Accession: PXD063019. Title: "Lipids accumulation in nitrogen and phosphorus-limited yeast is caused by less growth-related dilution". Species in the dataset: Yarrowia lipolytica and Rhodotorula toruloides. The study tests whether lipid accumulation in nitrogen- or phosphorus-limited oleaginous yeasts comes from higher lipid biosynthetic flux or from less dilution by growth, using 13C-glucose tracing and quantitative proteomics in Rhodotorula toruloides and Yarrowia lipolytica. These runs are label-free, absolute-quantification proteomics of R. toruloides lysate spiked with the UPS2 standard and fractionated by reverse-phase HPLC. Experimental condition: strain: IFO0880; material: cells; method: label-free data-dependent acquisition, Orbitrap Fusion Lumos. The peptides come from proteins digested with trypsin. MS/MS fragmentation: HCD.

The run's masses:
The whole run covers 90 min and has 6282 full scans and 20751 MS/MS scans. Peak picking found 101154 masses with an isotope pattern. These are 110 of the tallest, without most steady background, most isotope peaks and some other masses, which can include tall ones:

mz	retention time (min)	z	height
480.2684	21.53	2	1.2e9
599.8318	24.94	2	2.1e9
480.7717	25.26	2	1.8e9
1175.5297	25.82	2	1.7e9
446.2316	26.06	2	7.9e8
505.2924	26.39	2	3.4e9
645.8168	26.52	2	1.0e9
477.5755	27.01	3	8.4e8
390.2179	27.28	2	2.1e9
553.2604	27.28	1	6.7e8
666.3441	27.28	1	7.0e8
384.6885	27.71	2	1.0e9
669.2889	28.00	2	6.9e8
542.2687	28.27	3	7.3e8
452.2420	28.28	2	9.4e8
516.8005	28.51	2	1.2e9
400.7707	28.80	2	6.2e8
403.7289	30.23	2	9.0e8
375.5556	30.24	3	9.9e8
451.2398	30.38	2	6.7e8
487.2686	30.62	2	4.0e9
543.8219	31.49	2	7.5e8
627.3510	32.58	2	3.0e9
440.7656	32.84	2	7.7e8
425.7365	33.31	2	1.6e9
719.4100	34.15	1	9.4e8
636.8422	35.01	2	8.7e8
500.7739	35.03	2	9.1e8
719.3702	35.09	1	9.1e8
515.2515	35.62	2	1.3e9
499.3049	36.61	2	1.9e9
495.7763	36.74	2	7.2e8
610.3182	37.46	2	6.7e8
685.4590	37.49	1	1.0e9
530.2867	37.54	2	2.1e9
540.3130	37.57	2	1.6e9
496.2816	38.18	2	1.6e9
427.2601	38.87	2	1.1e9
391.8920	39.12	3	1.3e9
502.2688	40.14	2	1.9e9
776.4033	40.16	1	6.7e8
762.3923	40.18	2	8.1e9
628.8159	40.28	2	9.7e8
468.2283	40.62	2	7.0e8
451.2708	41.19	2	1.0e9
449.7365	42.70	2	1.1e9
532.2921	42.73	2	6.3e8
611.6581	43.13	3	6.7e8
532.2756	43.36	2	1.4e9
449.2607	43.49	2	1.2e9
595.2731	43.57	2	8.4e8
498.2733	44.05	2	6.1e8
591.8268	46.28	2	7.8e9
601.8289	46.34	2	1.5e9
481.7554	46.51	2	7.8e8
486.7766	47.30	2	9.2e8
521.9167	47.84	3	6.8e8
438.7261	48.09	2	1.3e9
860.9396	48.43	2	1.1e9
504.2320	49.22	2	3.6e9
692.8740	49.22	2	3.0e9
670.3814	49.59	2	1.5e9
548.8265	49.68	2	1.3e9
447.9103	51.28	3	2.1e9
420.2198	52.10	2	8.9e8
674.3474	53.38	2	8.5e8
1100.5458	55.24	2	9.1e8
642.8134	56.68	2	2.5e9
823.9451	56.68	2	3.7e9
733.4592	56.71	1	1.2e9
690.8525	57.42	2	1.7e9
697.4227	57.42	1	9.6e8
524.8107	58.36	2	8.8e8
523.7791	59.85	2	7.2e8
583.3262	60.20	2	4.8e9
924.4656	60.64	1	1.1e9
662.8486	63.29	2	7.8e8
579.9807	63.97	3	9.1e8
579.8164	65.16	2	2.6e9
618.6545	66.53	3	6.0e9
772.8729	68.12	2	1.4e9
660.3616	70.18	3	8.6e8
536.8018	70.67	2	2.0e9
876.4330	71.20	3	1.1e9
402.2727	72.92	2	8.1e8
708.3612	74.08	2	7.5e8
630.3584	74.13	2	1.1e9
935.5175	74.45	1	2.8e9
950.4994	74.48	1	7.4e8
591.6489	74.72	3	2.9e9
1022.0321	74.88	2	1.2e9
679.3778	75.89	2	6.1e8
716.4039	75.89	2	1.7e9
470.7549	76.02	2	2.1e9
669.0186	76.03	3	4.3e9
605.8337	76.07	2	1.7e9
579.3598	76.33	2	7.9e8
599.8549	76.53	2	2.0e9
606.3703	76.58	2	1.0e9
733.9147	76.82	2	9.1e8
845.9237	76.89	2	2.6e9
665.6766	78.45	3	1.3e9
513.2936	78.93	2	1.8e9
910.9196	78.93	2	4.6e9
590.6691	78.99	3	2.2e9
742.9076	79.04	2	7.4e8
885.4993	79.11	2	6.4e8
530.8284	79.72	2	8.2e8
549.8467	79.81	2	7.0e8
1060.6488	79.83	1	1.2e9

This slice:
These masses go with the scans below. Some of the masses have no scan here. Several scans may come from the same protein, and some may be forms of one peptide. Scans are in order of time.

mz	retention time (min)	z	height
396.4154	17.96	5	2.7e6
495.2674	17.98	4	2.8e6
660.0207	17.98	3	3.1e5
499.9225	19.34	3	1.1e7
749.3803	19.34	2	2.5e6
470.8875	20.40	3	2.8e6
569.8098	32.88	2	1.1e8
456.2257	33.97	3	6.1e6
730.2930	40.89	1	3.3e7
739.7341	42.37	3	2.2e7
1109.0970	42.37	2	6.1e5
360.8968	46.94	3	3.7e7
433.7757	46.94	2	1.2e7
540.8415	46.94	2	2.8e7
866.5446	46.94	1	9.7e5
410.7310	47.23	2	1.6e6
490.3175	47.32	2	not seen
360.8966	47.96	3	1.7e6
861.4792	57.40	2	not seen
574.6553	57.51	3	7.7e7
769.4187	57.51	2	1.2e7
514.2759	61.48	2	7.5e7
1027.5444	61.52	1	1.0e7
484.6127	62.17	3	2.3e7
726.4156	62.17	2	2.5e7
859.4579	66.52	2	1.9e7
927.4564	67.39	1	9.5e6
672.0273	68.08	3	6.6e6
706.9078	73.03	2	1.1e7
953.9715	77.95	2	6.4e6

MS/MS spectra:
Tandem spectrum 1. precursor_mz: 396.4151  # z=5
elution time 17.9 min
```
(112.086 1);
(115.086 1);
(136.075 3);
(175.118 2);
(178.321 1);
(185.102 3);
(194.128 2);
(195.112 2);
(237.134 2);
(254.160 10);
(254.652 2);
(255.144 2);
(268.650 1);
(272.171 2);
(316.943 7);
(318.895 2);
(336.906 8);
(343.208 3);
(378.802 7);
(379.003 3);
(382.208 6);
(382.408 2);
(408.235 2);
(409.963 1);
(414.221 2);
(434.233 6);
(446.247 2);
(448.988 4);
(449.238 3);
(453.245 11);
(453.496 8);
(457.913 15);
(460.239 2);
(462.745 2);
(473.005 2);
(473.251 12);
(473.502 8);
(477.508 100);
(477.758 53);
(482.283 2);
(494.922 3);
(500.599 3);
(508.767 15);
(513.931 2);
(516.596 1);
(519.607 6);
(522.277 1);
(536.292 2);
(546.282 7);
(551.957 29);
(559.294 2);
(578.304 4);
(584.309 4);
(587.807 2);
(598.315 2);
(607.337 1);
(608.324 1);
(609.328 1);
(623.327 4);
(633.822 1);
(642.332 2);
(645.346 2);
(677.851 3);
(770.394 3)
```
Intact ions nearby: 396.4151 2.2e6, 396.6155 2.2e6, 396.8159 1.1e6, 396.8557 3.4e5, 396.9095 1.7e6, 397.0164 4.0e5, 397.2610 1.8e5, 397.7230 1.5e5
Potential peptides:
* APRPGQAQRPEGAYRAPR [very high]
Source protein: BY PROTMAP: gi|472588454|gb|EMS25926.1| 40S ribosomal protein s10 [Rhodosporidium toruloides NP11] gi|647396246|emb|CDR38270.1| RHTO0S03e07228g1_1 [Rhodosporidium toruloides] (FGENESH: predicted gene_1.568, A0A0K3C7U8)
Fragment matches: {"Imm-R-17": 112.086, "Imm-Y": 136.075, "y1": 175.118, "y2-18": 254.160, "y2-17": 255.144, "y2": 272.171, "y3": 343.208, "y17^5+": 382.208, "y17^5+ iso1": 382.408, "internal PRPG": 408.235, "y11^3+": 434.233, "y12^3+": 457.913, "y8^2+": 460.239, "b9-17^2+": 473.251, "y4-17": 482.283, "y13^3+": 500.599, "y9^2+": 508.767, "y14^3+": 519.607, "internal PRPGQ": 536.292, "y15^3+": 551.957, "y10-17^2+": 578.304, "b6": 607.337, "b12^2+": 623.327, "y11-17^2+": 642.332, "y5-17": 645.346, "y12-17^2+": 677.851, "y14-17^2+": 770.394}

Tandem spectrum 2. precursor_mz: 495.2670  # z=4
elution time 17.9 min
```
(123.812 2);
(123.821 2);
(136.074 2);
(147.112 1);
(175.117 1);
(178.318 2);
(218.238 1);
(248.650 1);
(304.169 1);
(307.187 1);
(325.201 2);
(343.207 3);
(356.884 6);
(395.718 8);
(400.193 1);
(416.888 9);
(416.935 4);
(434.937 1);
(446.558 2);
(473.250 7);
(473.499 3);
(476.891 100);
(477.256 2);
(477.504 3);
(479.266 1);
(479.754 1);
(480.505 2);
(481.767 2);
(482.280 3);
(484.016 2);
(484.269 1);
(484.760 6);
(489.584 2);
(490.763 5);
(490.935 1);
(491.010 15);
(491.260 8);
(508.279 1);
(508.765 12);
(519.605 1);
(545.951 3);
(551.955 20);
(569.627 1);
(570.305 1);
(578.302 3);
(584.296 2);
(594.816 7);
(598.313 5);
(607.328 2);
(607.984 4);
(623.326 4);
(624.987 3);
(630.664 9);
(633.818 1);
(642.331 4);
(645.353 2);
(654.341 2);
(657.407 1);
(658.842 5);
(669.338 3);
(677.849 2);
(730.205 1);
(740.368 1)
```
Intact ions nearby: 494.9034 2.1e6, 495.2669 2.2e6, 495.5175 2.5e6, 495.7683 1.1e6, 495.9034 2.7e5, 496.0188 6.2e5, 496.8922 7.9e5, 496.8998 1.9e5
The same neutral mass as scan 1, in a different charge state and at about the same time. Shared peaks include scan 1's b6, b12^2+, y1, y3, y9^2+, y14^3+ and y15^3+.
Potential peptides:
* APRPGQAQRPEGAYRAPR [very high]
Source protein: BY PROTMAP: gi|472588454|gb|EMS25926.1| 40S ribosomal protein s10 [Rhodosporidium toruloides NP11] gi|647396246|emb|CDR38270.1| RHTO0S03e07228g1_1 [Rhodosporidium toruloides] (FGENESH: predicted gene_1.568, A0A0K3C7U8)
Fragment matches: {"Imm-Y": 136.074, "y1": 175.117, "b6^2+": 304.169, "b3-18": 307.187, "b3": 325.201, "y3": 343.207, "y7^2+": 395.718, "b9-17^2+": 473.250, "y17^4+": 477.504, "b5": 479.266, "b9^2+": 481.767, "y4-17": 482.280, "prec-18^4+": 490.763, "prec-17^4+": 491.010, "prec-17^4+ iso1": 491.260, "y9^2+": 508.765, "y14^3+": 519.605, "b15^3+": 545.951, "y15^3+": 551.955, "b16^3+": 569.627, "y10-17^2+": 578.302, "b11^2+": 594.816, "b6": 607.328, "b12^2+": 623.326, "y11-17^2+": 642.331, "y5-17": 645.353, "b13^2+": 658.842, "y12-17^2+": 677.849, "b14^2+": 740.368}

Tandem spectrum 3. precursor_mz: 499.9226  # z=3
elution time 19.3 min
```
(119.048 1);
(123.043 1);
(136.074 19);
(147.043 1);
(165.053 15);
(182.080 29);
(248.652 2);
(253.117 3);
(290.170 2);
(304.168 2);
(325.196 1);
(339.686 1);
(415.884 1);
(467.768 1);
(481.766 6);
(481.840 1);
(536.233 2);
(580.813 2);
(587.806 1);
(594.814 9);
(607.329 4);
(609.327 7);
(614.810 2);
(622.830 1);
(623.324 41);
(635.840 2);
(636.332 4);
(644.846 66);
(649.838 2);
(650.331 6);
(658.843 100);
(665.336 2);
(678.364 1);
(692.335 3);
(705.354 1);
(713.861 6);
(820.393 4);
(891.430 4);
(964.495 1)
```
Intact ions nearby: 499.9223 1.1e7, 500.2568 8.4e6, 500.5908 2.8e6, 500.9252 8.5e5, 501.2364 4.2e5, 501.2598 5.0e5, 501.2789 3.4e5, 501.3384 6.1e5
Relative to scan 2, this peptide measures about 480.29 Da lighter. Recurring here: that scan's b3, b6, b6^2+, b9^2+, b11^2+, b12^2+ and b13^2+.
Potential peptides:
* APRPGQAQRPEGAY [very high]
Source protein: BY PROTMAP: gi|472588454|gb|EMS25926.1| 40S ribosomal protein s10 [Rhodosporidium toruloides NP11] gi|647396246|emb|CDR38270.1| RHTO0S03e07228g1_1 [Rhodosporidium toruloides] (FGENESH: predicted gene_1.568, A0A0K3C7U8)
Fragment matches: {"Imm-Y": 136.074, "y1": 182.080, "y2": 253.117, "b6^2+": 304.168, "b3": 325.196, "b7^2+": 339.686, "b9^2+": 481.766, "y5": 536.233, "b11^2+": 594.814, "b6": 607.329, "b12-17^2+": 614.810, "b12^2+": 623.324, "b13-18^2+": 649.838, "b13-17^2+": 650.331, "b13^2+": 658.843, "y12^2+": 665.336, "b7": 678.364, "y6": 692.335, "y13-17^2+": 705.354, "y13^2+": 713.861, "y7": 820.393, "y8": 891.430}

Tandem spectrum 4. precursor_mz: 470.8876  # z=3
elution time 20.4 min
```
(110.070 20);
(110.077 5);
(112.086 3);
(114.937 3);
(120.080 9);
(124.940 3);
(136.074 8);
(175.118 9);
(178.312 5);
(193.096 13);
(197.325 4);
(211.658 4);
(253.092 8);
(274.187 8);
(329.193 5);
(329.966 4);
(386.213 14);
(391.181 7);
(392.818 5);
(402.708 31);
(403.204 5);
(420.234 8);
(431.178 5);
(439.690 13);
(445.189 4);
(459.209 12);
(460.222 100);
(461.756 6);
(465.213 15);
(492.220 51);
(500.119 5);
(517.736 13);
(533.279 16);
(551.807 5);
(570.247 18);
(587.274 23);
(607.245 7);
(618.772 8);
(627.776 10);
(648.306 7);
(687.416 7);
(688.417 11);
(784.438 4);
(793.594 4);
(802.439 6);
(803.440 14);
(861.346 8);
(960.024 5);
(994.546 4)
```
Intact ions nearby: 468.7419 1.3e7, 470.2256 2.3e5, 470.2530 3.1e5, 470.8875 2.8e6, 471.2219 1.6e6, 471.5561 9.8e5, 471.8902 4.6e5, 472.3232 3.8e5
Potential peptides:
* GYRDDRDFGGPR [very high]
Source protein: BY PROTMAP: gi|647397343|emb|CDR40319.1| RHTO0S05e01420g1_1 [Rhodosporidium toruloides] (FGENESH: predicted gene_6.480, A0A0K3CGH5)
Fragment matches: {"Imm-R-17": 112.086, "Imm-F": 120.080, "Imm-Y": 136.074, "y1": 175.118, "a2": 193.096, "y3": 329.193, "y4": 386.213, "y7^2+": 402.708, "b7-17^2+": 431.178, "b7^2+": 439.690, "y8^2+": 460.222, "prec-17^3+": 465.213, "b4": 492.220, "y9^2+": 517.736, "y5": 533.279, "b10^2+": 570.247, "y10-17^2+": 587.274, "b5": 607.245, "b11^2+": 618.772, "y6": 648.306, "b7-17": 861.346}

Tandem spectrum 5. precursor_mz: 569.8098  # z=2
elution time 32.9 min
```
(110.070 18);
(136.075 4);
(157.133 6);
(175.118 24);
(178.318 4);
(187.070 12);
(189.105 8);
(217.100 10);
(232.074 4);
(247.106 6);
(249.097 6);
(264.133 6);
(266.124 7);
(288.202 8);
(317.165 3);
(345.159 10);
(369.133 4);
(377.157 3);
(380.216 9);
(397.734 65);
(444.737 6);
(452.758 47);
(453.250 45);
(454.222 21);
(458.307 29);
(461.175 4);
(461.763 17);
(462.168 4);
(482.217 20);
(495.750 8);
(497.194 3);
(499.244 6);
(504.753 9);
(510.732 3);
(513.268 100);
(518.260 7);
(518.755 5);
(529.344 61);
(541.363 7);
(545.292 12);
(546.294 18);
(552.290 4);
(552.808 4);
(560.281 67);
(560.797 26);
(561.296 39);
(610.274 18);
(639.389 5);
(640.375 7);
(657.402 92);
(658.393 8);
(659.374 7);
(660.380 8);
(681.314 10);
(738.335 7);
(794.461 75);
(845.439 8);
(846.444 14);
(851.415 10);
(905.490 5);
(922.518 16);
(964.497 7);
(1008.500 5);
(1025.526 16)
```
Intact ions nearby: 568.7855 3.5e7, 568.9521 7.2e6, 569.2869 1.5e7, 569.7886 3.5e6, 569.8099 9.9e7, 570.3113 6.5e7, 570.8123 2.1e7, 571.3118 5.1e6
Potential peptides:
* ICQHQAGLIR [very high]
Source protein: FGENESH: predicted gene_6.216 protein (FGENESH: predicted gene_6.216, A0A061B553)
Fragment matches: {"Imm-H": 110.070, "y1": 175.118, "a2": 189.105, "b2": 217.100, "internal CQ": 232.074, "internal QH": 266.124, "y2": 288.202, "a3": 317.165, "b3": 345.159, "internal CQH": 369.133, "y7^2+": 397.734, "y8-17^2+": 453.250, "a4": 454.222, "y4": 458.307, "y8^2+": 461.763, "b4": 482.217, "internal CQHQ": 497.194, "y9-17^2+": 504.753, "y9^2+": 513.268, "y5": 529.344, "prec-17^2+": 561.296, "b5": 610.274, "y6-17": 640.375, "y6": 657.402, "b6": 681.314, "b7": 738.335, "y7": 794.461, "b8": 851.415, "y8-17": 905.490, "y8": 922.518, "b9": 964.497, "y9-17": 1008.500, "y9": 1025.526}

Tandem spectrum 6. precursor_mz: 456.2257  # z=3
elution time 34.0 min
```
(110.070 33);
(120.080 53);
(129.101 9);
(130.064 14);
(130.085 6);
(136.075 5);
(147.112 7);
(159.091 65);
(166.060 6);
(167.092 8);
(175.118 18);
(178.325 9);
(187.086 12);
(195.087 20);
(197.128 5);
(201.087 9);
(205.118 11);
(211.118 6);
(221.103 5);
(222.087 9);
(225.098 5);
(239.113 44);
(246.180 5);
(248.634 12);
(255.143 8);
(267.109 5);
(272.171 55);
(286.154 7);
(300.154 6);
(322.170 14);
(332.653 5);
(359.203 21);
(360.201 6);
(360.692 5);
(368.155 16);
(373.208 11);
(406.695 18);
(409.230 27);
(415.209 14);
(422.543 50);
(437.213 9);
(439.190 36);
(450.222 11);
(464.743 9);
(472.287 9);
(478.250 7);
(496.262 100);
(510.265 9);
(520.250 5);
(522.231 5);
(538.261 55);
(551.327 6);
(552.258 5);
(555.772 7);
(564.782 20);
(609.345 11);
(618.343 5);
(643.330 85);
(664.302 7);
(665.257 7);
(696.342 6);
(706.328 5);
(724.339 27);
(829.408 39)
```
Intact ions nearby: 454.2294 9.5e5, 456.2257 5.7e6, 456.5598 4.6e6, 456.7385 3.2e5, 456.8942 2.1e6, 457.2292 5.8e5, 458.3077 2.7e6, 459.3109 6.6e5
Potential peptides:
* THEAVWFSHPR [very high]
Source protein: FGENESH: predicted gene_6.216 protein (FGENESH: predicted gene_6.216, A0A061B553)
Fragment matches: {"Imm-H": 110.070, "Imm-F": 120.080, "Imm-W": 159.091, "y1": 175.118, "internal EA": 201.087, "y3^2+": 205.118, "a2": 211.118, "b2-18": 221.103, "internal SH": 225.098, "b2": 239.113, "y4^2+": 248.634, "y2-17": 255.143, "internal HE": 267.109, "y2": 272.171, "internal VW": 286.154, "internal EAV": 300.154, "y5^2+": 322.170, "b3": 368.155, "y6-17^2+": 406.695, "y3": 409.230, "y6^2+": 415.209, "y10^3+": 422.543, "internal HEAV": 437.213, "b4": 439.190, "prec-18^3+": 450.222, "y7^2+": 464.743, "y4-18": 478.250, "y4": 496.262, "a5": 510.265, "b5-18": 520.250, "b5": 538.261, "y9-18^2+": 555.772, "y9^2+": 564.782, "y5": 643.330, "a6": 696.342, "b6-18": 706.328, "b6": 724.339, "y6": 829.408}

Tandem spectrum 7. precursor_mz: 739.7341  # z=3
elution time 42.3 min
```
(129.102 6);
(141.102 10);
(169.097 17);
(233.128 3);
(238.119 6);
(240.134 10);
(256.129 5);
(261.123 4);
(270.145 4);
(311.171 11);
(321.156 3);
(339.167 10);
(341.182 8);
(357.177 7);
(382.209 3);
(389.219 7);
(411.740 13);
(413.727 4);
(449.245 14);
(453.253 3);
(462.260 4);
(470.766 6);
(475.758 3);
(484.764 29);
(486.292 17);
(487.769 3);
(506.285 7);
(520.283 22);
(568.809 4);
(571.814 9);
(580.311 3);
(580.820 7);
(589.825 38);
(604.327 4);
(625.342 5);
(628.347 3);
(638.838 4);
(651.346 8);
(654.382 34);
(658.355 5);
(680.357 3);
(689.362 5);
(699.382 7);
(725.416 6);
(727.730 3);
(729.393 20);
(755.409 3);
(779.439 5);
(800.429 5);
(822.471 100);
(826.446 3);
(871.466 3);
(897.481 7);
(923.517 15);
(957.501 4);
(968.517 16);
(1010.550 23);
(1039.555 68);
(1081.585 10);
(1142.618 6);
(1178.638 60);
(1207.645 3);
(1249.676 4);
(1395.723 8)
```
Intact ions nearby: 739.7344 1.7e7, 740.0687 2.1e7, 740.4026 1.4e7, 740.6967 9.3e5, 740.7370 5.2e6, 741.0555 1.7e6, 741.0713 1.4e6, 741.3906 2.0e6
Potential peptides:
* PYKPTAAPAAAPASTPAPAPIEK [very high]
Source protein: Coronin (FGENESH: predicted gene_1.555, A0A0K3C4W7)
Fragment matches: {"y1-18": 129.102, "internal AP-28": 141.102, "internal AP": 169.097, "a2": 233.128, "internal PAS-18": 238.119, "internal AAP": 240.134, "internal PAS": 256.129, "b2": 261.123, "internal PTA": 270.145, "internal AAPA": 311.171, "internal PTAA": 341.182, "internal PAST": 357.177, "b3": 389.219, "y8^2+": 411.740, "b8^2+": 413.727, "b9^2+": 449.245, "y9-18^2+": 453.253, "y9^2+": 462.260, "b10-18^2+": 475.758, "b10^2+": 484.764, "y4": 486.292, "b11^2+": 520.283, "b12^2+": 568.809, "y12-18^2+": 580.820, "y12^2+": 589.825, "b13^2+": 604.327, "y13^2+": 625.342, "b14-18^2+": 638.838, "y6": 654.382, "b6": 658.355, "b15-18^2+": 689.362, "y7": 725.416, "b7": 729.393, "y8": 822.471, "b8": 826.446, "b9": 897.481, "y9": 923.517, "b10": 968.517, "y10": 1010.550, "b11": 1039.555, "y11": 1081.585, "y12": 1178.638, "b13": 1207.645, "y13": 1249.676, "b15": 1395.723}

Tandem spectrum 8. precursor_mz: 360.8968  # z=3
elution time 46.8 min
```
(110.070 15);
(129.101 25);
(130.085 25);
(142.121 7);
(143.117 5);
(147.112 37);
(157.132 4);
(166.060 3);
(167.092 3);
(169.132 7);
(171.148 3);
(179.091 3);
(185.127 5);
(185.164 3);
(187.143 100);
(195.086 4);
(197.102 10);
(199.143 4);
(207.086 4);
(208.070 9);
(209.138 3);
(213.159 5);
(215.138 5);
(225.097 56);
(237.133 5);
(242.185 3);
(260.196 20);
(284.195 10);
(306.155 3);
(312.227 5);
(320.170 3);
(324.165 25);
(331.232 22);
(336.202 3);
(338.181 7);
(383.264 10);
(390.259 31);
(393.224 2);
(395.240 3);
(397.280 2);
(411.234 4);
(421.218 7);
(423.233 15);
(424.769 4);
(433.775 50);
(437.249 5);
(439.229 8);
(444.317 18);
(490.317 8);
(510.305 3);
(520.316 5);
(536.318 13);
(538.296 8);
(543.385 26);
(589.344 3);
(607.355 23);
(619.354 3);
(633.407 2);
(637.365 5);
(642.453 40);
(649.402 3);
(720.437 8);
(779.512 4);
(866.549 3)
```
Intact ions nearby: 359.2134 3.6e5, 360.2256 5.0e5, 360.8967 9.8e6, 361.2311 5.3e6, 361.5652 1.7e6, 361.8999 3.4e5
Potential peptides:
* TISHVVIALK [very high]
Source protein: RuvB-like helicase (FGENESH: predicted gene_1.26, A0A0K3C6S2)
Fragment matches: {"Imm-H": 110.070, "y1-18": 129.101, "y1-17": 130.085, "y1": 147.112, "internal IA-28": 157.132, "internal VV-28": 171.148, "internal IA": 185.127, "internal VI-28": 185.164, "a2": 187.143, "internal SH-28": 197.102, "internal VV": 199.143, "internal SH-18": 207.086, "internal HV-28": 209.138, "internal VI": 213.159, "b2": 215.138, "internal SH": 225.097, "internal HV": 237.133, "y2-18": 242.185, "y2": 260.196, "internal VIA": 284.195, "internal SHV-18": 306.155, "internal VVI": 312.227, "internal ISH-18": 320.170, "internal SHV": 324.165, "y3": 331.232, "internal HVV": 336.202, "internal ISH": 338.181, "internal VVIA": 383.264, "y7^2+": 390.259, "internal VIAL": 397.280, "a4": 411.234, "b4-18": 421.218, "internal SHVV": 423.233, "y8-18^2+": 424.769, "y8^2+": 433.775, "internal ISHV": 437.249, "b4": 439.229, "y4": 444.317, "y9^2+": 490.317, "a5": 510.305, "b5": 538.296, "y5": 543.385, "b6-18": 619.354, "b6": 637.365, "y6": 642.453, "y7": 779.512, "y8": 866.549}

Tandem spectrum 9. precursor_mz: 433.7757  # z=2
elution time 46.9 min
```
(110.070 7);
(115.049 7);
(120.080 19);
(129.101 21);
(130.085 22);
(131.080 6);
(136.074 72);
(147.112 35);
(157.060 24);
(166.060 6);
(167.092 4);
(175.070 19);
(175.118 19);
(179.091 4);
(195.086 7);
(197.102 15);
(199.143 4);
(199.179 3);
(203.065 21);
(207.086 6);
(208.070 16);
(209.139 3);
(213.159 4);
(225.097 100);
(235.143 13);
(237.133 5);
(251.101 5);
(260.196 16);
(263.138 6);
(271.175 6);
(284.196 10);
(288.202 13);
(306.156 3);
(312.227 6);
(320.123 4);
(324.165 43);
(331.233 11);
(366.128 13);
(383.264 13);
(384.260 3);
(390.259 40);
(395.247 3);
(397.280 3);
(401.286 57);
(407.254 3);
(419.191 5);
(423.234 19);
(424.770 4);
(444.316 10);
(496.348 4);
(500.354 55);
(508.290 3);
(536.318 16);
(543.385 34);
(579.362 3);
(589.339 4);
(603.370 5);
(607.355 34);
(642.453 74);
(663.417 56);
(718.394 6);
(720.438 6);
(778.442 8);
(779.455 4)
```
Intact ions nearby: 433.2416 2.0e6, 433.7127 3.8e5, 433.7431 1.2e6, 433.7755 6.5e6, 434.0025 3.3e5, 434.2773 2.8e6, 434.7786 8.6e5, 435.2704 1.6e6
Against scan 8, this peptide measures about 214.13 Da lighter. The two peak together, so the shorter may have broken off the longer in the ion source. Recurring here: scan 8's y1, y2, y3, y4, y5, y6 and y7^2+. Moved by the same mass: scan 8's b4 to 225.097 (b2 here), b5 to 324.165 (b3 here), b6 to 423.234 (b4 here).
Potential peptides:
* SHVVIALK [very high]
Source protein: RuvB-like helicase (FGENESH: predicted gene_1.26, A0A0K3C6S2)
Fragment matches: {"Imm-H": 110.070, "y1-18": 129.101, "y1-17": 130.085, "y1": 147.112, "a2": 197.102, "internal VV": 199.143, "b2-18": 207.086, "internal HV-28": 209.139, "internal VI": 213.159, "b2": 225.097, "internal HV": 237.133, "y2": 260.196, "internal VIA": 284.196, "b3-18": 306.156, "internal VVI": 312.227, "b3": 324.165, "y3": 331.233, "internal VVIA": 383.264, "y7^2+": 390.259, "internal VIAL": 397.280, "b4": 423.234, "prec-18^2+": 424.770, "y4": 444.316, "b5": 536.318, "y5": 543.385, "a6": 579.362, "b6-18": 589.339, "b6": 607.355, "y6": 642.453, "b7": 720.438}

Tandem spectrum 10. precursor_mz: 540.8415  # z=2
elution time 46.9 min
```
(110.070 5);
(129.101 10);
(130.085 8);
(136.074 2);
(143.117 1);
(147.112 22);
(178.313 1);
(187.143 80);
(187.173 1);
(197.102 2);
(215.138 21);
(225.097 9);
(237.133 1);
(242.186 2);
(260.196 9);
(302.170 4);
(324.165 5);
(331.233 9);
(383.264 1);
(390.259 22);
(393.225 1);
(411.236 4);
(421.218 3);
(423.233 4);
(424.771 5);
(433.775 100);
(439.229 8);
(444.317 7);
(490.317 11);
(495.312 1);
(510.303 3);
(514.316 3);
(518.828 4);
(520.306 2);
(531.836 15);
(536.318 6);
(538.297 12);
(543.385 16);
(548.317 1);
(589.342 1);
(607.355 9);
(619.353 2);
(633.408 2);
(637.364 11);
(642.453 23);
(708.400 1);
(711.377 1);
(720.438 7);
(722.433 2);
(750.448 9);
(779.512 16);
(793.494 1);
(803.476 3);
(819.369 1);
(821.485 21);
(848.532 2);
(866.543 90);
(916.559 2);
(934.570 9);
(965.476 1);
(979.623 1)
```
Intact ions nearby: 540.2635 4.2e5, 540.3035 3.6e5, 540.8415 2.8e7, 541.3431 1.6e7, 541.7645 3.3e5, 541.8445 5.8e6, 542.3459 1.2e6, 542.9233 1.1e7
Same neutral mass as scan 8, at another charge and at about the same time. Shared peaks include that scan's y4, y5, y6, y7, y7^2+, y8, y8^2+ and y9^2+.
Potential peptides:
* TISHVVIALK [very high]
Source protein: RuvB-like helicase (FGENESH: predicted gene_1.26, A0A0K3C6S2)
Fragment matches: {"Imm-H": 110.070, "y1-18": 129.101, "y1-17": 130.085, "y1": 147.112, "a2": 187.143, "internal SH-28": 197.102, "b2": 215.138, "internal SH": 225.097, "internal HV": 237.133, "y2-18": 242.186, "y2": 260.196, "b3": 302.170, "internal SHV": 324.165, "y3": 331.233, "internal VVIA": 383.264, "y7^2+": 390.259, "a4": 411.236, "b4-18": 421.218, "internal SHVV": 423.233, "y8-18^2+": 424.771, "y8^2+": 433.775, "b4": 439.229, "y4": 444.317, "y9^2+": 490.317, "a5": 510.303, "prec-18^2+": 531.836, "b5": 538.297, "y5": 543.385, "b6-18": 619.353, "b6": 637.364, "y6": 642.453, "b7": 750.448, "y7": 779.512, "a8": 793.494, "b8-18": 803.476, "b8": 821.485, "y8-18": 848.532, "y8": 866.543, "b9-18": 916.559, "b9": 934.570, "y9": 979.623}

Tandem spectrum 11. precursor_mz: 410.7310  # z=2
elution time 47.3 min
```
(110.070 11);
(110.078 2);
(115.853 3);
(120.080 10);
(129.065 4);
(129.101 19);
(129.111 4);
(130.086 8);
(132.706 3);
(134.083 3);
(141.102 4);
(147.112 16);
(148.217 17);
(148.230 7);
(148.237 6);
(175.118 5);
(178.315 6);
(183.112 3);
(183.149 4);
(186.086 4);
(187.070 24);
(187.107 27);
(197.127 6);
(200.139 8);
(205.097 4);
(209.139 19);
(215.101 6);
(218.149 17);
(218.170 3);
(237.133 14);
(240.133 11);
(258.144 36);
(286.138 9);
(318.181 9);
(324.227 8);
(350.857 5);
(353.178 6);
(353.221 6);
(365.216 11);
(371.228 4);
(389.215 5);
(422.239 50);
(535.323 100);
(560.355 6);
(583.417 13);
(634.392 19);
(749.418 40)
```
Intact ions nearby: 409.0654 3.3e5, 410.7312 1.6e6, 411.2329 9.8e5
Potential peptides:
* ADVIGFAK [very high]
Source protein: FGENESH: predicted gene_6.216 protein (FGENESH: predicted gene_6.216, A0A061B553)
Fragment matches: {"Imm-F": 120.080, "y1-18": 129.101, "y1-17": 130.086, "y1": 147.112, "b2": 187.070, "internal DV-28": 187.107, "y2-18": 200.139, "internal GF": 205.097, "internal DV": 215.101, "y2": 218.149, "a3": 258.144, "b3": 286.138, "internal IGF": 318.181, "y3": 365.216, "internal IGFA": 389.215, "y4": 422.239, "y5": 535.323, "y6": 634.392, "y7": 749.418}

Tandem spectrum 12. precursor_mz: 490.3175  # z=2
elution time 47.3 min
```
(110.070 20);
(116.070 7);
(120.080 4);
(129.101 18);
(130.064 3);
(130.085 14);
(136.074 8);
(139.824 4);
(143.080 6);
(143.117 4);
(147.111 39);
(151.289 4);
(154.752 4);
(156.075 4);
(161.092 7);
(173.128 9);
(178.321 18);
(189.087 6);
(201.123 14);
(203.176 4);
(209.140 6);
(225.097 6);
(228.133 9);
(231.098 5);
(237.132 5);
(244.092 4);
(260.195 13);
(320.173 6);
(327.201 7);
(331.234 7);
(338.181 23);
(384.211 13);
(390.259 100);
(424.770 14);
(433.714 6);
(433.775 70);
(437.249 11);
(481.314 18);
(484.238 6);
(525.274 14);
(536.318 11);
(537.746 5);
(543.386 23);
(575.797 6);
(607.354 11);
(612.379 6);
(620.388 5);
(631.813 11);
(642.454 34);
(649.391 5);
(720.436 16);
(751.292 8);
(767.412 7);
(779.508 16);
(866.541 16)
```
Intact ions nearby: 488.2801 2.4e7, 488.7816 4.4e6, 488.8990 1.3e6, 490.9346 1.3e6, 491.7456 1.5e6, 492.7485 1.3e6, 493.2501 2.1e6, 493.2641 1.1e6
Against scan 10, this peptide measures about 101.05 Da lighter. Recurring here: scan 10's y2, y3, y5, y6, y7, y7^2+, y8 and y8^2+. Shifted by that mass: that scan's b3 to 201.123 (b2 here), b4 to 338.181 (b3 here), b5 to 437.249 (b4 here), b6 to 536.318 (b5 here), b8 to 720.436 (b7 here).
Potential peptides:
* ISHVVIALK [very high]
Source protein: RuvB-like helicase (FGENESH: predicted gene_1.26, A0A0K3C6S2)
Fragment matches: {"Imm-H": 110.070, "y1-18": 129.101, "y1-17": 130.085, "y1": 147.111, "a2": 173.128, "b2": 201.123, "internal HV-28": 209.140, "internal SH": 225.097, "internal HV": 237.132, "y2": 260.195, "b3-18": 320.173, "y3": 331.234, "b3": 338.181, "y7^2+": 390.259, "y8-18^2+": 424.770, "y8^2+": 433.775, "b4": 437.249, "prec-18^2+": 481.314, "b5": 536.318, "y5": 543.386, "y6": 642.454, "b7": 720.436, "y7": 779.508, "y8": 866.541}

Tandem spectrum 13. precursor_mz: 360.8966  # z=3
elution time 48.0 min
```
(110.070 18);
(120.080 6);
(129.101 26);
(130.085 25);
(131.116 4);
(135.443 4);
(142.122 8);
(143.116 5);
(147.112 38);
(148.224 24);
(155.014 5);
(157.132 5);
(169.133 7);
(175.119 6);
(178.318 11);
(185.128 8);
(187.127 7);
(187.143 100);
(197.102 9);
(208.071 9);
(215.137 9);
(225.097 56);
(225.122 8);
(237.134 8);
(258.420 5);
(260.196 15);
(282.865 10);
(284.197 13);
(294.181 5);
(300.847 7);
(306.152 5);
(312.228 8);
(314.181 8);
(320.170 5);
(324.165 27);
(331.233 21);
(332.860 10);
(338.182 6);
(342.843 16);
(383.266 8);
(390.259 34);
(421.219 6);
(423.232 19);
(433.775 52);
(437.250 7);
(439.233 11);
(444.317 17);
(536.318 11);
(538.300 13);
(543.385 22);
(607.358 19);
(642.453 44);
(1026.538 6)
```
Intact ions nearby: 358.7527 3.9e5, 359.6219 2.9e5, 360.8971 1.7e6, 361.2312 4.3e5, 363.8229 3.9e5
Same neutral mass as scan 10, in a different charge state. Recurring here: scan 10's y1, y2, y3, y4, y5, y6, y7^2+ and y8^2+.
Potential peptides:
* TISHVVIALK [very high]
Source protein: RuvB-like helicase (FGENESH: predicted gene_1.26, A0A0K3C6S2)
Fragment matches: {"Imm-H": 110.070, "y1-18": 129.101, "y1-17": 130.085, "y1": 147.112, "internal IA-28": 157.132, "internal IA": 185.128, "a2": 187.143, "internal SH-28": 197.102, "b2": 215.137, "internal SH": 225.097, "internal HV": 237.134, "y2": 260.196, "internal VIA": 284.197, "internal VVI": 312.228, "internal ISH-18": 320.170, "internal SHV": 324.165, "y3": 331.233, "internal ISH": 338.182, "internal VVIA": 383.266, "y7^2+": 390.259, "b4-18": 421.219, "internal SHVV": 423.232, "y8^2+": 433.775, "internal ISHV": 437.250, "b4": 439.233, "y4": 444.317, "b5": 538.300, "y5": 543.385, "y6": 642.453}

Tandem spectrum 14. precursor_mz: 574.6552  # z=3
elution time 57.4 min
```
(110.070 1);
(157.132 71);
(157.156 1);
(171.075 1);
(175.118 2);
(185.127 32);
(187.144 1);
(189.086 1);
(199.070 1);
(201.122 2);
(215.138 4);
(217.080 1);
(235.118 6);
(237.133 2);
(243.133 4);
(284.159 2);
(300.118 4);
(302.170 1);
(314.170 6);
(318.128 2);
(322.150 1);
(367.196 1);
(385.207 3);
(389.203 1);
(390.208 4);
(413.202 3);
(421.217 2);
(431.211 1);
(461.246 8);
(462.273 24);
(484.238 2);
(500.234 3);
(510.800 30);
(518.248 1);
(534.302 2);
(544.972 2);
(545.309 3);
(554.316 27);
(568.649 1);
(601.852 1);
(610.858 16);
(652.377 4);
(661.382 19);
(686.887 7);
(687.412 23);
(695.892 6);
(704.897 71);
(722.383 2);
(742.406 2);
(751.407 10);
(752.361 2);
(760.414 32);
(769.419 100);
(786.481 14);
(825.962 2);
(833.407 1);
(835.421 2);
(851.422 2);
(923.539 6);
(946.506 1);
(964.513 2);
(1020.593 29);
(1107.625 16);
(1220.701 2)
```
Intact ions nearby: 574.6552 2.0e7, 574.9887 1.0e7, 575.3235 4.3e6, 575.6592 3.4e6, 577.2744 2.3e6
Potential peptides:
* ALESTISPHVILATNR [very high]
Source protein: RuvB-like helicase (FGENESH: predicted gene_1.26, A0A0K3C6S2)
Fragment matches: {"Imm-H": 110.070, "a2": 157.132, "internal ST-18": 171.075, "y1": 175.118, "b2": 185.127, "internal TI-28": 187.144, "internal ST": 189.086, "internal ES-18": 199.070, "internal IS": 201.122, "internal TI": 215.138, "internal ES": 217.080, "internal PH": 235.118, "internal HV": 237.133, "internal LE": 243.133, "internal STI-18": 284.159, "internal EST-18": 300.118, "internal STI": 302.170, "b3": 314.170, "internal EST": 318.128, "internal SPH": 322.150, "internal STIS": 389.203, "y3": 390.208, "internal SPHV": 421.217, "internal LEST": 431.211, "y4": 461.246, "y8^2+": 462.273, "b5-18": 484.238, "y9^2+": 510.800, "y10-18^2+": 545.309, "y10^2+": 554.316, "prec-18^3+": 568.649, "y11-18^2+": 601.852, "y11^2+": 610.858, "y12-18^2+": 652.377, "y12^2+": 661.382, "y6": 687.412, "y13-18^2+": 695.892, "y13^2+": 704.897, "y14-18^2+": 760.414, "y14^2+": 769.419, "y7": 786.481, "y15^2+": 825.962, "y8": 923.539, "y9": 1020.593, "y10": 1107.625, "y11": 1220.701}

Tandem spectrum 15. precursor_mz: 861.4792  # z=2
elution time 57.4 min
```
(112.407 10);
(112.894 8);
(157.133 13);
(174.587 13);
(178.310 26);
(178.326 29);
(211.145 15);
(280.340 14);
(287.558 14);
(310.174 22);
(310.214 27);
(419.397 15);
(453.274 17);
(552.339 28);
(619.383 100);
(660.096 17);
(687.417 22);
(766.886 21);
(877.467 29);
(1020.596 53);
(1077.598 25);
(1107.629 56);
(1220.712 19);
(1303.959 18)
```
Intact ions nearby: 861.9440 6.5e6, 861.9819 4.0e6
The same neutral mass as scan 14, at another charge and at about the same time. The peaks in common include that scan's y6, y9, y10 and y11.
Potential peptides:
* ALESTISPHVILATNR [high]
Source protein: RuvB-like helicase (FGENESH: predicted gene_1.26, A0A0K3C6S2)
Fragment matches: {"a2": 157.133, "y8-18^2+": 453.274, "y6": 687.417, "y9": 1020.596, "y10": 1107.629, "y11": 1220.712}

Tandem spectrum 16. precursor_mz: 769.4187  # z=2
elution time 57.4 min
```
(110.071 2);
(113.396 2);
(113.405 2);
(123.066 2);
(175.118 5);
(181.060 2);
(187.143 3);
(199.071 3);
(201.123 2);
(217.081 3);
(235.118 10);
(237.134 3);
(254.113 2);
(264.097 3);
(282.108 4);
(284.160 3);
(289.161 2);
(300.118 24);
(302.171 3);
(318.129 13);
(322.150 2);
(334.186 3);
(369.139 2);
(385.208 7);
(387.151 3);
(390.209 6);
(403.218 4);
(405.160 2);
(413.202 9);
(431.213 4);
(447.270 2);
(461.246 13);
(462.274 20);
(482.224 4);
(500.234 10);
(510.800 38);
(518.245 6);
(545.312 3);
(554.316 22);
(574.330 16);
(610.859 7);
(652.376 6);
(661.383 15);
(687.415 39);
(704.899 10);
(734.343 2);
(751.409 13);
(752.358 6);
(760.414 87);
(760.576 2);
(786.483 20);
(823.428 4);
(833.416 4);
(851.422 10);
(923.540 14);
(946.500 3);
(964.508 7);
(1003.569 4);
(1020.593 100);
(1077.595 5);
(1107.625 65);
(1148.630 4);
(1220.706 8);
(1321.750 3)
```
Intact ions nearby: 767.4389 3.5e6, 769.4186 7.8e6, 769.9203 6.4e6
Compared with scan 14, the neutral mass is about 184.12 Da lighter. The two peak together, so the shorter may have broken off the longer in the ion source. Recurring here: that scan's y9, y9^2+, y10, y10^2+, y11, y11^2+, y12^2+ and y13^2+.
Potential peptides:
* ESTISPHVILATNR [very high]
Source protein: RuvB-like helicase (FGENESH: predicted gene_1.26, A0A0K3C6S2)
Fragment matches: {"Imm-H": 110.071, "y1": 175.118, "b2-18": 199.071, "internal IS": 201.123, "b2": 217.081, "internal PH": 235.118, "internal HV": 237.134, "internal STI-18": 284.160, "y2": 289.161, "b3-18": 300.118, "internal STI": 302.171, "b3": 318.129, "internal SPH": 322.150, "internal PHV": 334.186, "y3": 390.209, "a4": 403.218, "b4-18": 413.202, "b4": 431.213, "internal PHVI": 447.270, "y4": 461.246, "y8^2+": 462.274, "b5-18": 500.234, "y9^2+": 510.800, "b5": 518.245, "y10-18^2+": 545.312, "y10^2+": 554.316, "y5": 574.330, "y11^2+": 610.859, "y12-18^2+": 652.376, "y12^2+": 661.383, "y6": 687.415, "y13^2+": 704.899, "b7-18": 734.343, "b7": 752.358, "prec-18^2+": 760.414, "y7": 786.483, "a8": 823.428, "b8-18": 833.416, "b8": 851.422, "y8": 923.540, "b9-18": 946.500, "b9": 964.508, "y9-17": 1003.569, "y9": 1020.593, "b10": 1077.595, "y10": 1107.625, "b11": 1148.630, "y11": 1220.706, "y12": 1321.750}

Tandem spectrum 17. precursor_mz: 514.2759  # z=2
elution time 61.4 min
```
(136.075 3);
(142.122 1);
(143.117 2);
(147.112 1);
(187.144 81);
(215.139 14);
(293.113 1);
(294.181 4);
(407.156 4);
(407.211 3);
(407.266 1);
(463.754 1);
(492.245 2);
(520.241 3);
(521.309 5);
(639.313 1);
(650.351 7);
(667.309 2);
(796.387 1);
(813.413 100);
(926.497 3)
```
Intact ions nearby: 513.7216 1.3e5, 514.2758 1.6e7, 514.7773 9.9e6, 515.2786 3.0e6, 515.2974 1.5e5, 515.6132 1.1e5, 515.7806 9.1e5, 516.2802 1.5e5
Potential peptides:
* TIYENLFK [very high]
Source protein: BY PROTMAP: gi|472588454|gb|EMS25926.1| 40S ribosomal protein s10 [Rhodosporidium toruloides NP11] gi|647396246|emb|CDR38270.1| RHTO0S03e07228g1_1 [Rhodosporidium toruloides] (FGENESH: predicted gene_1.568, A0A0K3C7U8)
Fragment matches: {"Imm-Y": 136.075, "y1": 147.112, "a2": 187.144, "b2": 215.139, "internal YE": 293.113, "y2": 294.181, "internal YEN": 407.156, "y6^2+": 407.211, "y3": 407.266, "y7^2+": 463.754, "internal IYEN": 520.241, "y4": 521.309, "y5": 650.351, "y6-17": 796.387, "y6": 813.413, "y7": 926.497}

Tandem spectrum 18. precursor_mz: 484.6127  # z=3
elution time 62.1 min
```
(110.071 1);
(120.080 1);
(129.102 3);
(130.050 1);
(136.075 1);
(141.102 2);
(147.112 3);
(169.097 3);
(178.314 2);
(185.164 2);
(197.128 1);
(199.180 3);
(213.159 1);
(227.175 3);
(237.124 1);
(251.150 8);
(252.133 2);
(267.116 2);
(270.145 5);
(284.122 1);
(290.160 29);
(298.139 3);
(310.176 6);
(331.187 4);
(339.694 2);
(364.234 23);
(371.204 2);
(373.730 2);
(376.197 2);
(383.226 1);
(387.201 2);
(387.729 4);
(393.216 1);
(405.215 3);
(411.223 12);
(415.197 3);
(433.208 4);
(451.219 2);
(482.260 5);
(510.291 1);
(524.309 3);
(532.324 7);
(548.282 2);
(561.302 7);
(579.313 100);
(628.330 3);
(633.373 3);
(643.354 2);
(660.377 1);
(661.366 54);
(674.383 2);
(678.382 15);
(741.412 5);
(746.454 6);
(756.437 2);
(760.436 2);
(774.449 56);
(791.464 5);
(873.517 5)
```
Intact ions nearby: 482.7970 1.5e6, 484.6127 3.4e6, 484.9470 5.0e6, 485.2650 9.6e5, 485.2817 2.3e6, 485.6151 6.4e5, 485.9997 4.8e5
Potential peptides:
* LHLPAEIVPATYK [very high]
Source protein: BY PROTMAP: gi|472588454|gb|EMS25926.1| 40S ribosomal protein s10 [Rhodosporidium toruloides NP11] gi|647396246|emb|CDR38270.1| RHTO0S03e07228g1_1 [Rhodosporidium toruloides] (FGENESH: predicted gene_1.568, A0A0K3C7U8)
Fragment matches: {"Imm-H": 110.071, "y1-18": 129.102, "Imm-Y": 136.075, "internal PA-28": 141.102, "y1": 147.112, "internal PA": 169.097, "internal IV-28": 185.164, "internal VP": 197.128, "internal IV": 213.159, "b2": 251.150, "internal PAT-18": 252.133, "internal PAT": 270.145, "y5^2+": 290.160, "internal PAE": 298.139, "y2": 310.176, "b6^2+": 331.187, "y6^2+": 339.694, "b3": 364.234, "b7^2+": 387.729, "y3-18": 393.216, "y3": 411.223, "internal PATY": 433.208, "y4": 482.260, "internal PAEIV": 510.291, "b5": 532.324, "y5-18": 561.302, "y5": 579.313, "a6": 633.373, "b6-18": 643.354, "y6-18": 660.377, "b6": 661.366, "y6": 678.382, "a7": 746.454, "b7-18": 756.437, "b7": 774.449, "y7": 791.464, "b8": 873.517}

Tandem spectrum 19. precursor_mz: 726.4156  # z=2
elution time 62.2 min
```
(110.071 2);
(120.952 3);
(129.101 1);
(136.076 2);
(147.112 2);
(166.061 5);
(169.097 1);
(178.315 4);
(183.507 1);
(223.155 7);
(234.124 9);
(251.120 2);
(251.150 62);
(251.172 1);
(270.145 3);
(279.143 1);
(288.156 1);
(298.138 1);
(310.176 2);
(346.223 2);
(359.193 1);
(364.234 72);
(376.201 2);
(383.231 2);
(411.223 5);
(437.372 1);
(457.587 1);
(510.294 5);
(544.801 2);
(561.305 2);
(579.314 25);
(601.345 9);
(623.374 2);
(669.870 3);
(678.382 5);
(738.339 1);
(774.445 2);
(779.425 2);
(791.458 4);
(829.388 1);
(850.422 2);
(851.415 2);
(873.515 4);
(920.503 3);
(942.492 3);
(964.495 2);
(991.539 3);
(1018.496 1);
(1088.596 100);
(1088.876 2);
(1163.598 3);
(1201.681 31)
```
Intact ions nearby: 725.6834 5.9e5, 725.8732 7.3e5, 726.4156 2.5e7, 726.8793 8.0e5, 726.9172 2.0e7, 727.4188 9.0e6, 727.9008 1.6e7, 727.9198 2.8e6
The same neutral mass as scan 18, in a different charge state and at about the same time. The peaks in common include that scan's b7, b8, y1, y2, y3, y5, y6 and y7.
Potential peptides:
* LHLPAEIVPATYK [very high]
Source protein: BY PROTMAP: gi|472588454|gb|EMS25926.1| 40S ribosomal protein s10 [Rhodosporidium toruloides NP11] gi|647396246|emb|CDR38270.1| RHTO0S03e07228g1_1 [Rhodosporidium toruloides] (FGENESH: predicted gene_1.568, A0A0K3C7U8)
Fragment matches: {"Imm-H": 110.071, "y1-18": 129.101, "Imm-Y": 136.076, "y1": 147.112, "internal PA": 169.097, "a2": 223.155, "b2": 251.150, "internal PAT": 270.145, "internal PAE": 298.138, "y2": 310.176, "b3-18": 346.223, "b3": 364.234, "y3": 411.223, "internal PAEIV": 510.294, "y10^2+": 544.801, "y5-18": 561.305, "y5": 579.314, "y11^2+": 601.345, "y12^2+": 669.870, "y6": 678.382, "b7": 774.445, "y7": 791.458, "b8": 873.515, "y8": 920.503, "y9": 991.539, "y10": 1088.596, "y11": 1201.681}

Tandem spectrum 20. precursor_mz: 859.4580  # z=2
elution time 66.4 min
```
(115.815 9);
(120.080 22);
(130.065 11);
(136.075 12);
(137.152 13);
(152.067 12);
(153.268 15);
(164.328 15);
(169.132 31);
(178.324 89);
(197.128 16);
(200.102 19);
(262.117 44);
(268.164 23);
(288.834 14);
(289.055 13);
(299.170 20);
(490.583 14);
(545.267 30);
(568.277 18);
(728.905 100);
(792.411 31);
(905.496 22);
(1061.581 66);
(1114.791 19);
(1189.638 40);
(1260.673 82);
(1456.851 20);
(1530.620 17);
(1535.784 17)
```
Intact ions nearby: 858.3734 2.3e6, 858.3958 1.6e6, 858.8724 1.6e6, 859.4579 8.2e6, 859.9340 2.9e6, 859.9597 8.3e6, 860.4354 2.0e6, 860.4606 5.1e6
Potential peptides:
* FNPVAQGVLATASTDVK [high]
Source protein: Coronin (FGENESH: predicted gene_1.555, A0A0K3C4W7)
Fragment matches: {"Imm-F": 120.080, "internal PV-28": 169.132, "internal PV": 197.128, "internal AQ": 200.102, "b2": 262.117, "internal PVA": 268.164, "internal VAQ": 299.170, "y15^2+": 728.905, "y8": 792.411, "y9": 905.496, "y11": 1061.581, "y12": 1189.638, "y13": 1260.673}

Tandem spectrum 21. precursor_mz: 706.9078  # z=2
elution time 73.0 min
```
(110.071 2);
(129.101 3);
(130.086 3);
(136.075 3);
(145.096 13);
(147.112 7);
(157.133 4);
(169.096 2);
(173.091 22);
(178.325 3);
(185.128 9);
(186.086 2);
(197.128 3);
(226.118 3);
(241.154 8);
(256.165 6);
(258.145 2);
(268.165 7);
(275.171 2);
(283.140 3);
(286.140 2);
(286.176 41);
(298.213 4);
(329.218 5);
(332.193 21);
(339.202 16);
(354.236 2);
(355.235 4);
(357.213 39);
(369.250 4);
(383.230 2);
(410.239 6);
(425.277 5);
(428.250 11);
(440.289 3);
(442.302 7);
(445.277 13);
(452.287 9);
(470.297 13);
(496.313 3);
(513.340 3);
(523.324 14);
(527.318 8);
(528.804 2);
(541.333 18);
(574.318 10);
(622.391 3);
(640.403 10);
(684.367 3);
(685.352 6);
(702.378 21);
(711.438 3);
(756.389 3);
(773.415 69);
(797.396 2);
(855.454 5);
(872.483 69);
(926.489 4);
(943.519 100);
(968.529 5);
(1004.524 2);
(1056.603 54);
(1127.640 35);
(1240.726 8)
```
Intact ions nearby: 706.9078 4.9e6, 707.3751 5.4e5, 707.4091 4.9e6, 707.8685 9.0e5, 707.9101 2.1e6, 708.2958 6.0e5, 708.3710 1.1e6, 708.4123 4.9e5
Potential peptides:
* TALALAVAQELGQK [very high]
Source protein: RuvB-like helicase (FGENESH: predicted gene_1.26, A0A0K3C6S2)
Fragment matches: {"y1-18": 129.101, "y1-17": 130.086, "a2": 145.096, "y1": 147.112, "internal AL-28": 157.133, "b2": 173.091, "internal AL": 185.128, "internal GQ": 186.086, "internal ALA": 256.165, "y2-17": 258.145, "b3-18": 268.165, "y2": 275.171, "b3": 286.176, "internal LAL": 298.213, "a4": 329.218, "y3": 332.193, "b4-18": 339.202, "internal ALAV": 355.235, "b4": 357.213, "internal ALAL": 369.250, "y4-17": 428.250, "a5": 442.302, "y4": 445.277, "b5-18": 452.287, "b5": 470.297, "a6": 513.340, "b6-18": 523.324, "y10^2+": 528.804, "b6": 541.333, "y5": 574.318, "b7-18": 622.391, "b7": 640.403, "y6-18": 684.367, "y6-17": 685.352, "y6": 702.378, "b8": 711.438, "y7-17": 756.389, "y7": 773.415, "y8-17": 855.454, "y8": 872.483, "y9-17": 926.489, "y9": 943.519, "y10": 1056.603, "y11": 1127.640, "y12": 1240.726}

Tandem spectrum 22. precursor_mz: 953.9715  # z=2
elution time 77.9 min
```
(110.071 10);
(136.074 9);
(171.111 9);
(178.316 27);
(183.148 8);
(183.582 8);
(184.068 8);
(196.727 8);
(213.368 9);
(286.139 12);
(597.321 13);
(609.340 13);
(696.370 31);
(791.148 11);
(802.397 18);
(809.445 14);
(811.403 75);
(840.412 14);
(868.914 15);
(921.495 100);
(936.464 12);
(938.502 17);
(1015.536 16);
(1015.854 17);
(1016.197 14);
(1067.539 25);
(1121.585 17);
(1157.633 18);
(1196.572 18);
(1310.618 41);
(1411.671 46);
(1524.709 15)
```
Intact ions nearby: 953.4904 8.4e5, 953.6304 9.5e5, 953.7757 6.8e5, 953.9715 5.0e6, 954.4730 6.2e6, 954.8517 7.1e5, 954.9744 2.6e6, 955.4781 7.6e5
Potential peptides:
* GLDPLTNEEEISYALSR [very high]
Source protein: BY PROTMAP: gi|647397343|emb|CDR40319.1| RHTO0S05e01420g1_1 [Rhodosporidium toruloides] (FGENESH: predicted gene_6.480, A0A0K3CGH5)
Fragment matches: {"Imm-Y": 136.074, "b2": 171.111, "b3": 286.139, "b6": 597.321, "y5": 609.340, "y6": 696.370, "y14-18^2+": 802.397, "y7": 809.445, "y14^2+": 811.403, "b8": 840.412, "y15^2+": 868.914, "y8": 938.502, "y9": 1067.539, "y10": 1196.572, "y11": 1310.618, "y12": 1411.671}

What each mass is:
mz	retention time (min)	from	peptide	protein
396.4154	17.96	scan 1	APRPGQAQRPEGAYRAPR	BY PROTMAP: gi|472588454|gb|EMS25926.1| 40S ribosomal protein s10 [Rhodosporidium toruloides NP11] gi|647396246|emb|CDR38270.1| RHTO0S03e07228g1_1 [Rhodosporidium toruloides] (A0A0K3C7U8)
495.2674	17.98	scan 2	APRPGQAQRPEGAYRAPR	BY PROTMAP: gi|472588454|gb|EMS25926.1| 40S ribosomal protein s10 [Rhodosporidium toruloides NP11] gi|647396246|emb|CDR38270.1| RHTO0S03e07228g1_1 [Rhodosporidium toruloides] (A0A0K3C7U8)
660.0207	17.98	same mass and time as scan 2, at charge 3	APRPGQAQRPEGAYRAPR	BY PROTMAP: gi|472588454|gb|EMS25926.1| 40S ribosomal protein s10 [Rhodosporidium toruloides NP11] gi|647396246|emb|CDR38270.1| RHTO0S03e07228g1_1 [Rhodosporidium toruloides] (A0A0K3C7U8)
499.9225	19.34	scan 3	APRPGQAQRPEGAY	BY PROTMAP: gi|472588454|gb|EMS25926.1| 40S ribosomal protein s10 [Rhodosporidium toruloides NP11] gi|647396246|emb|CDR38270.1| RHTO0S03e07228g1_1 [Rhodosporidium toruloides] (A0A0K3C7U8)
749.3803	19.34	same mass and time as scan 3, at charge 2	APRPGQAQRPEGAY	BY PROTMAP: gi|472588454|gb|EMS25926.1| 40S ribosomal protein s10 [Rhodosporidium toruloides NP11] gi|647396246|emb|CDR38270.1| RHTO0S03e07228g1_1 [Rhodosporidium toruloides] (A0A0K3C7U8)
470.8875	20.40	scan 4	GYRDDRDFGGPR	BY PROTMAP: gi|647397343|emb|CDR40319.1| RHTO0S05e01420g1_1 [Rhodosporidium toruloides] (A0A0K3CGH5)
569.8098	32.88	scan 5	ICQHQAGLIR	FGENESH: predicted gene_6.216 protein (A0A061B553)
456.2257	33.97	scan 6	THEAVWFSHPR	FGENESH: predicted gene_6.216 protein (A0A061B553)
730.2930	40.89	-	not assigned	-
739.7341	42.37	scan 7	PYKPTAAPAAAPASTPAPAPIEK	Coronin (A0A0K3C4W7)
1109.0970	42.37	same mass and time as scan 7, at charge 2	PYKPTAAPAAAPASTPAPAPIEK	Coronin (A0A0K3C4W7)
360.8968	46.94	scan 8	TISHVVIALK	RuvB-like helicase (A0A0K3C6S2)
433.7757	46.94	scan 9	SHVVIALK	RuvB-like helicase (A0A0K3C6S2)
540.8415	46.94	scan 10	TISHVVIALK	RuvB-like helicase (A0A0K3C6S2)
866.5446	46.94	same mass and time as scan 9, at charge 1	SHVVIALK	RuvB-like helicase (A0A0K3C6S2)
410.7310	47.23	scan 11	ADVIGFAK	FGENESH: predicted gene_6.216 protein (A0A061B553)
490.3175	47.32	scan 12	ISHVVIALK	RuvB-like helicase (A0A0K3C6S2)
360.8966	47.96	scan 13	TISHVVIALK	RuvB-like helicase (A0A0K3C6S2)
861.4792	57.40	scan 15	ALESTISPHVILATNR	RuvB-like helicase (A0A0K3C6S2)
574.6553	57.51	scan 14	ALESTISPHVILATNR	RuvB-like helicase (A0A0K3C6S2)
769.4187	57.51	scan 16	ESTISPHVILATNR	RuvB-like helicase (A0A0K3C6S2)
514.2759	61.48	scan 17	TIYENLFK	BY PROTMAP: gi|472588454|gb|EMS25926.1| 40S ribosomal protein s10 [Rhodosporidium toruloides NP11] gi|647396246|emb|CDR38270.1| RHTO0S03e07228g1_1 [Rhodosporidium toruloides] (A0A0K3C7U8)
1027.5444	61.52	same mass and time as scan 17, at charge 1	TIYENLFK	BY PROTMAP: gi|472588454|gb|EMS25926.1| 40S ribosomal protein s10 [Rhodosporidium toruloides NP11] gi|647396246|emb|CDR38270.1| RHTO0S03e07228g1_1 [Rhodosporidium toruloides] (A0A0K3C7U8)
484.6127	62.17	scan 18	LHLPAEIVPATYK	BY PROTMAP: gi|472588454|gb|EMS25926.1| 40S ribosomal protein s10 [Rhodosporidium toruloides NP11] gi|647396246|emb|CDR38270.1| RHTO0S03e07228g1_1 [Rhodosporidium toruloides] (A0A0K3C7U8)
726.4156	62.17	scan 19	LHLPAEIVPATYK	BY PROTMAP: gi|472588454|gb|EMS25926.1| 40S ribosomal protein s10 [Rhodosporidium toruloides NP11] gi|647396246|emb|CDR38270.1| RHTO0S03e07228g1_1 [Rhodosporidium toruloides] (A0A0K3C7U8)
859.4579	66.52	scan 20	FNPVAQGVLATASTDVK	Coronin (A0A0K3C4W7)
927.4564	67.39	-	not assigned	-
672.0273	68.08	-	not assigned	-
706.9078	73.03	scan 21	TALALAVAQELGQK	RuvB-like helicase (A0A0K3C6S2)
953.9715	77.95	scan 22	GLDPLTNEEEISYALSR	BY PROTMAP: gi|647397343|emb|CDR40319.1| RHTO0S05e01420g1_1 [Rhodosporidium toruloides] (A0A0K3CGH5)

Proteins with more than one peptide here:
- Scans 1, 2, 3, 17, 18 and 19: 4 peptides of BY PROTMAP: gi|472588454|gb|EMS25926.1| 40S ribosomal protein s10 [Rhodosporidium toruloides NP11] gi|647396246|emb|CDR38270.1| RHTO0S03e07228g1_1 [Rhodosporidium toruloides] (FGENESH: predicted gene_1.568, A0A0K3C7U8). These scans cover residues 10-17, 80-92 and 97-114 of its 151 residues.
- Scans 4 and 22: 2 peptides of BY PROTMAP: gi|647397343|emb|CDR40319.1| RHTO0S05e01420g1_1 [Rhodosporidium toruloides] (FGENESH: predicted gene_6.480, A0A0K3CGH5). These scans cover residues 44-55 and 285-301 of its 818 residues.
- Scans 5, 6 and 11: 3 peptides of FGENESH: predicted gene_6.216 protein (FGENESH: predicted gene_6.216, A0A061B553). These scans cover residues 2-12, 23-32 and 47-54 of its 56 residues.
- Scans 7 and 20: 2 peptides of Coronin (FGENESH: predicted gene_1.555, A0A0K3C4W7). These scans cover residues 147-163 and 410-432 of its 525 residues.
- Scans 8, 9, 10, 12, 13, 14, 15, 16 and 21: 6 peptides of RuvB-like helicase (FGENESH: predicted gene_1.26, A0A0K3C6S2). These scans cover residues 78-91, 154-163 and 319-334 of its 467 residues.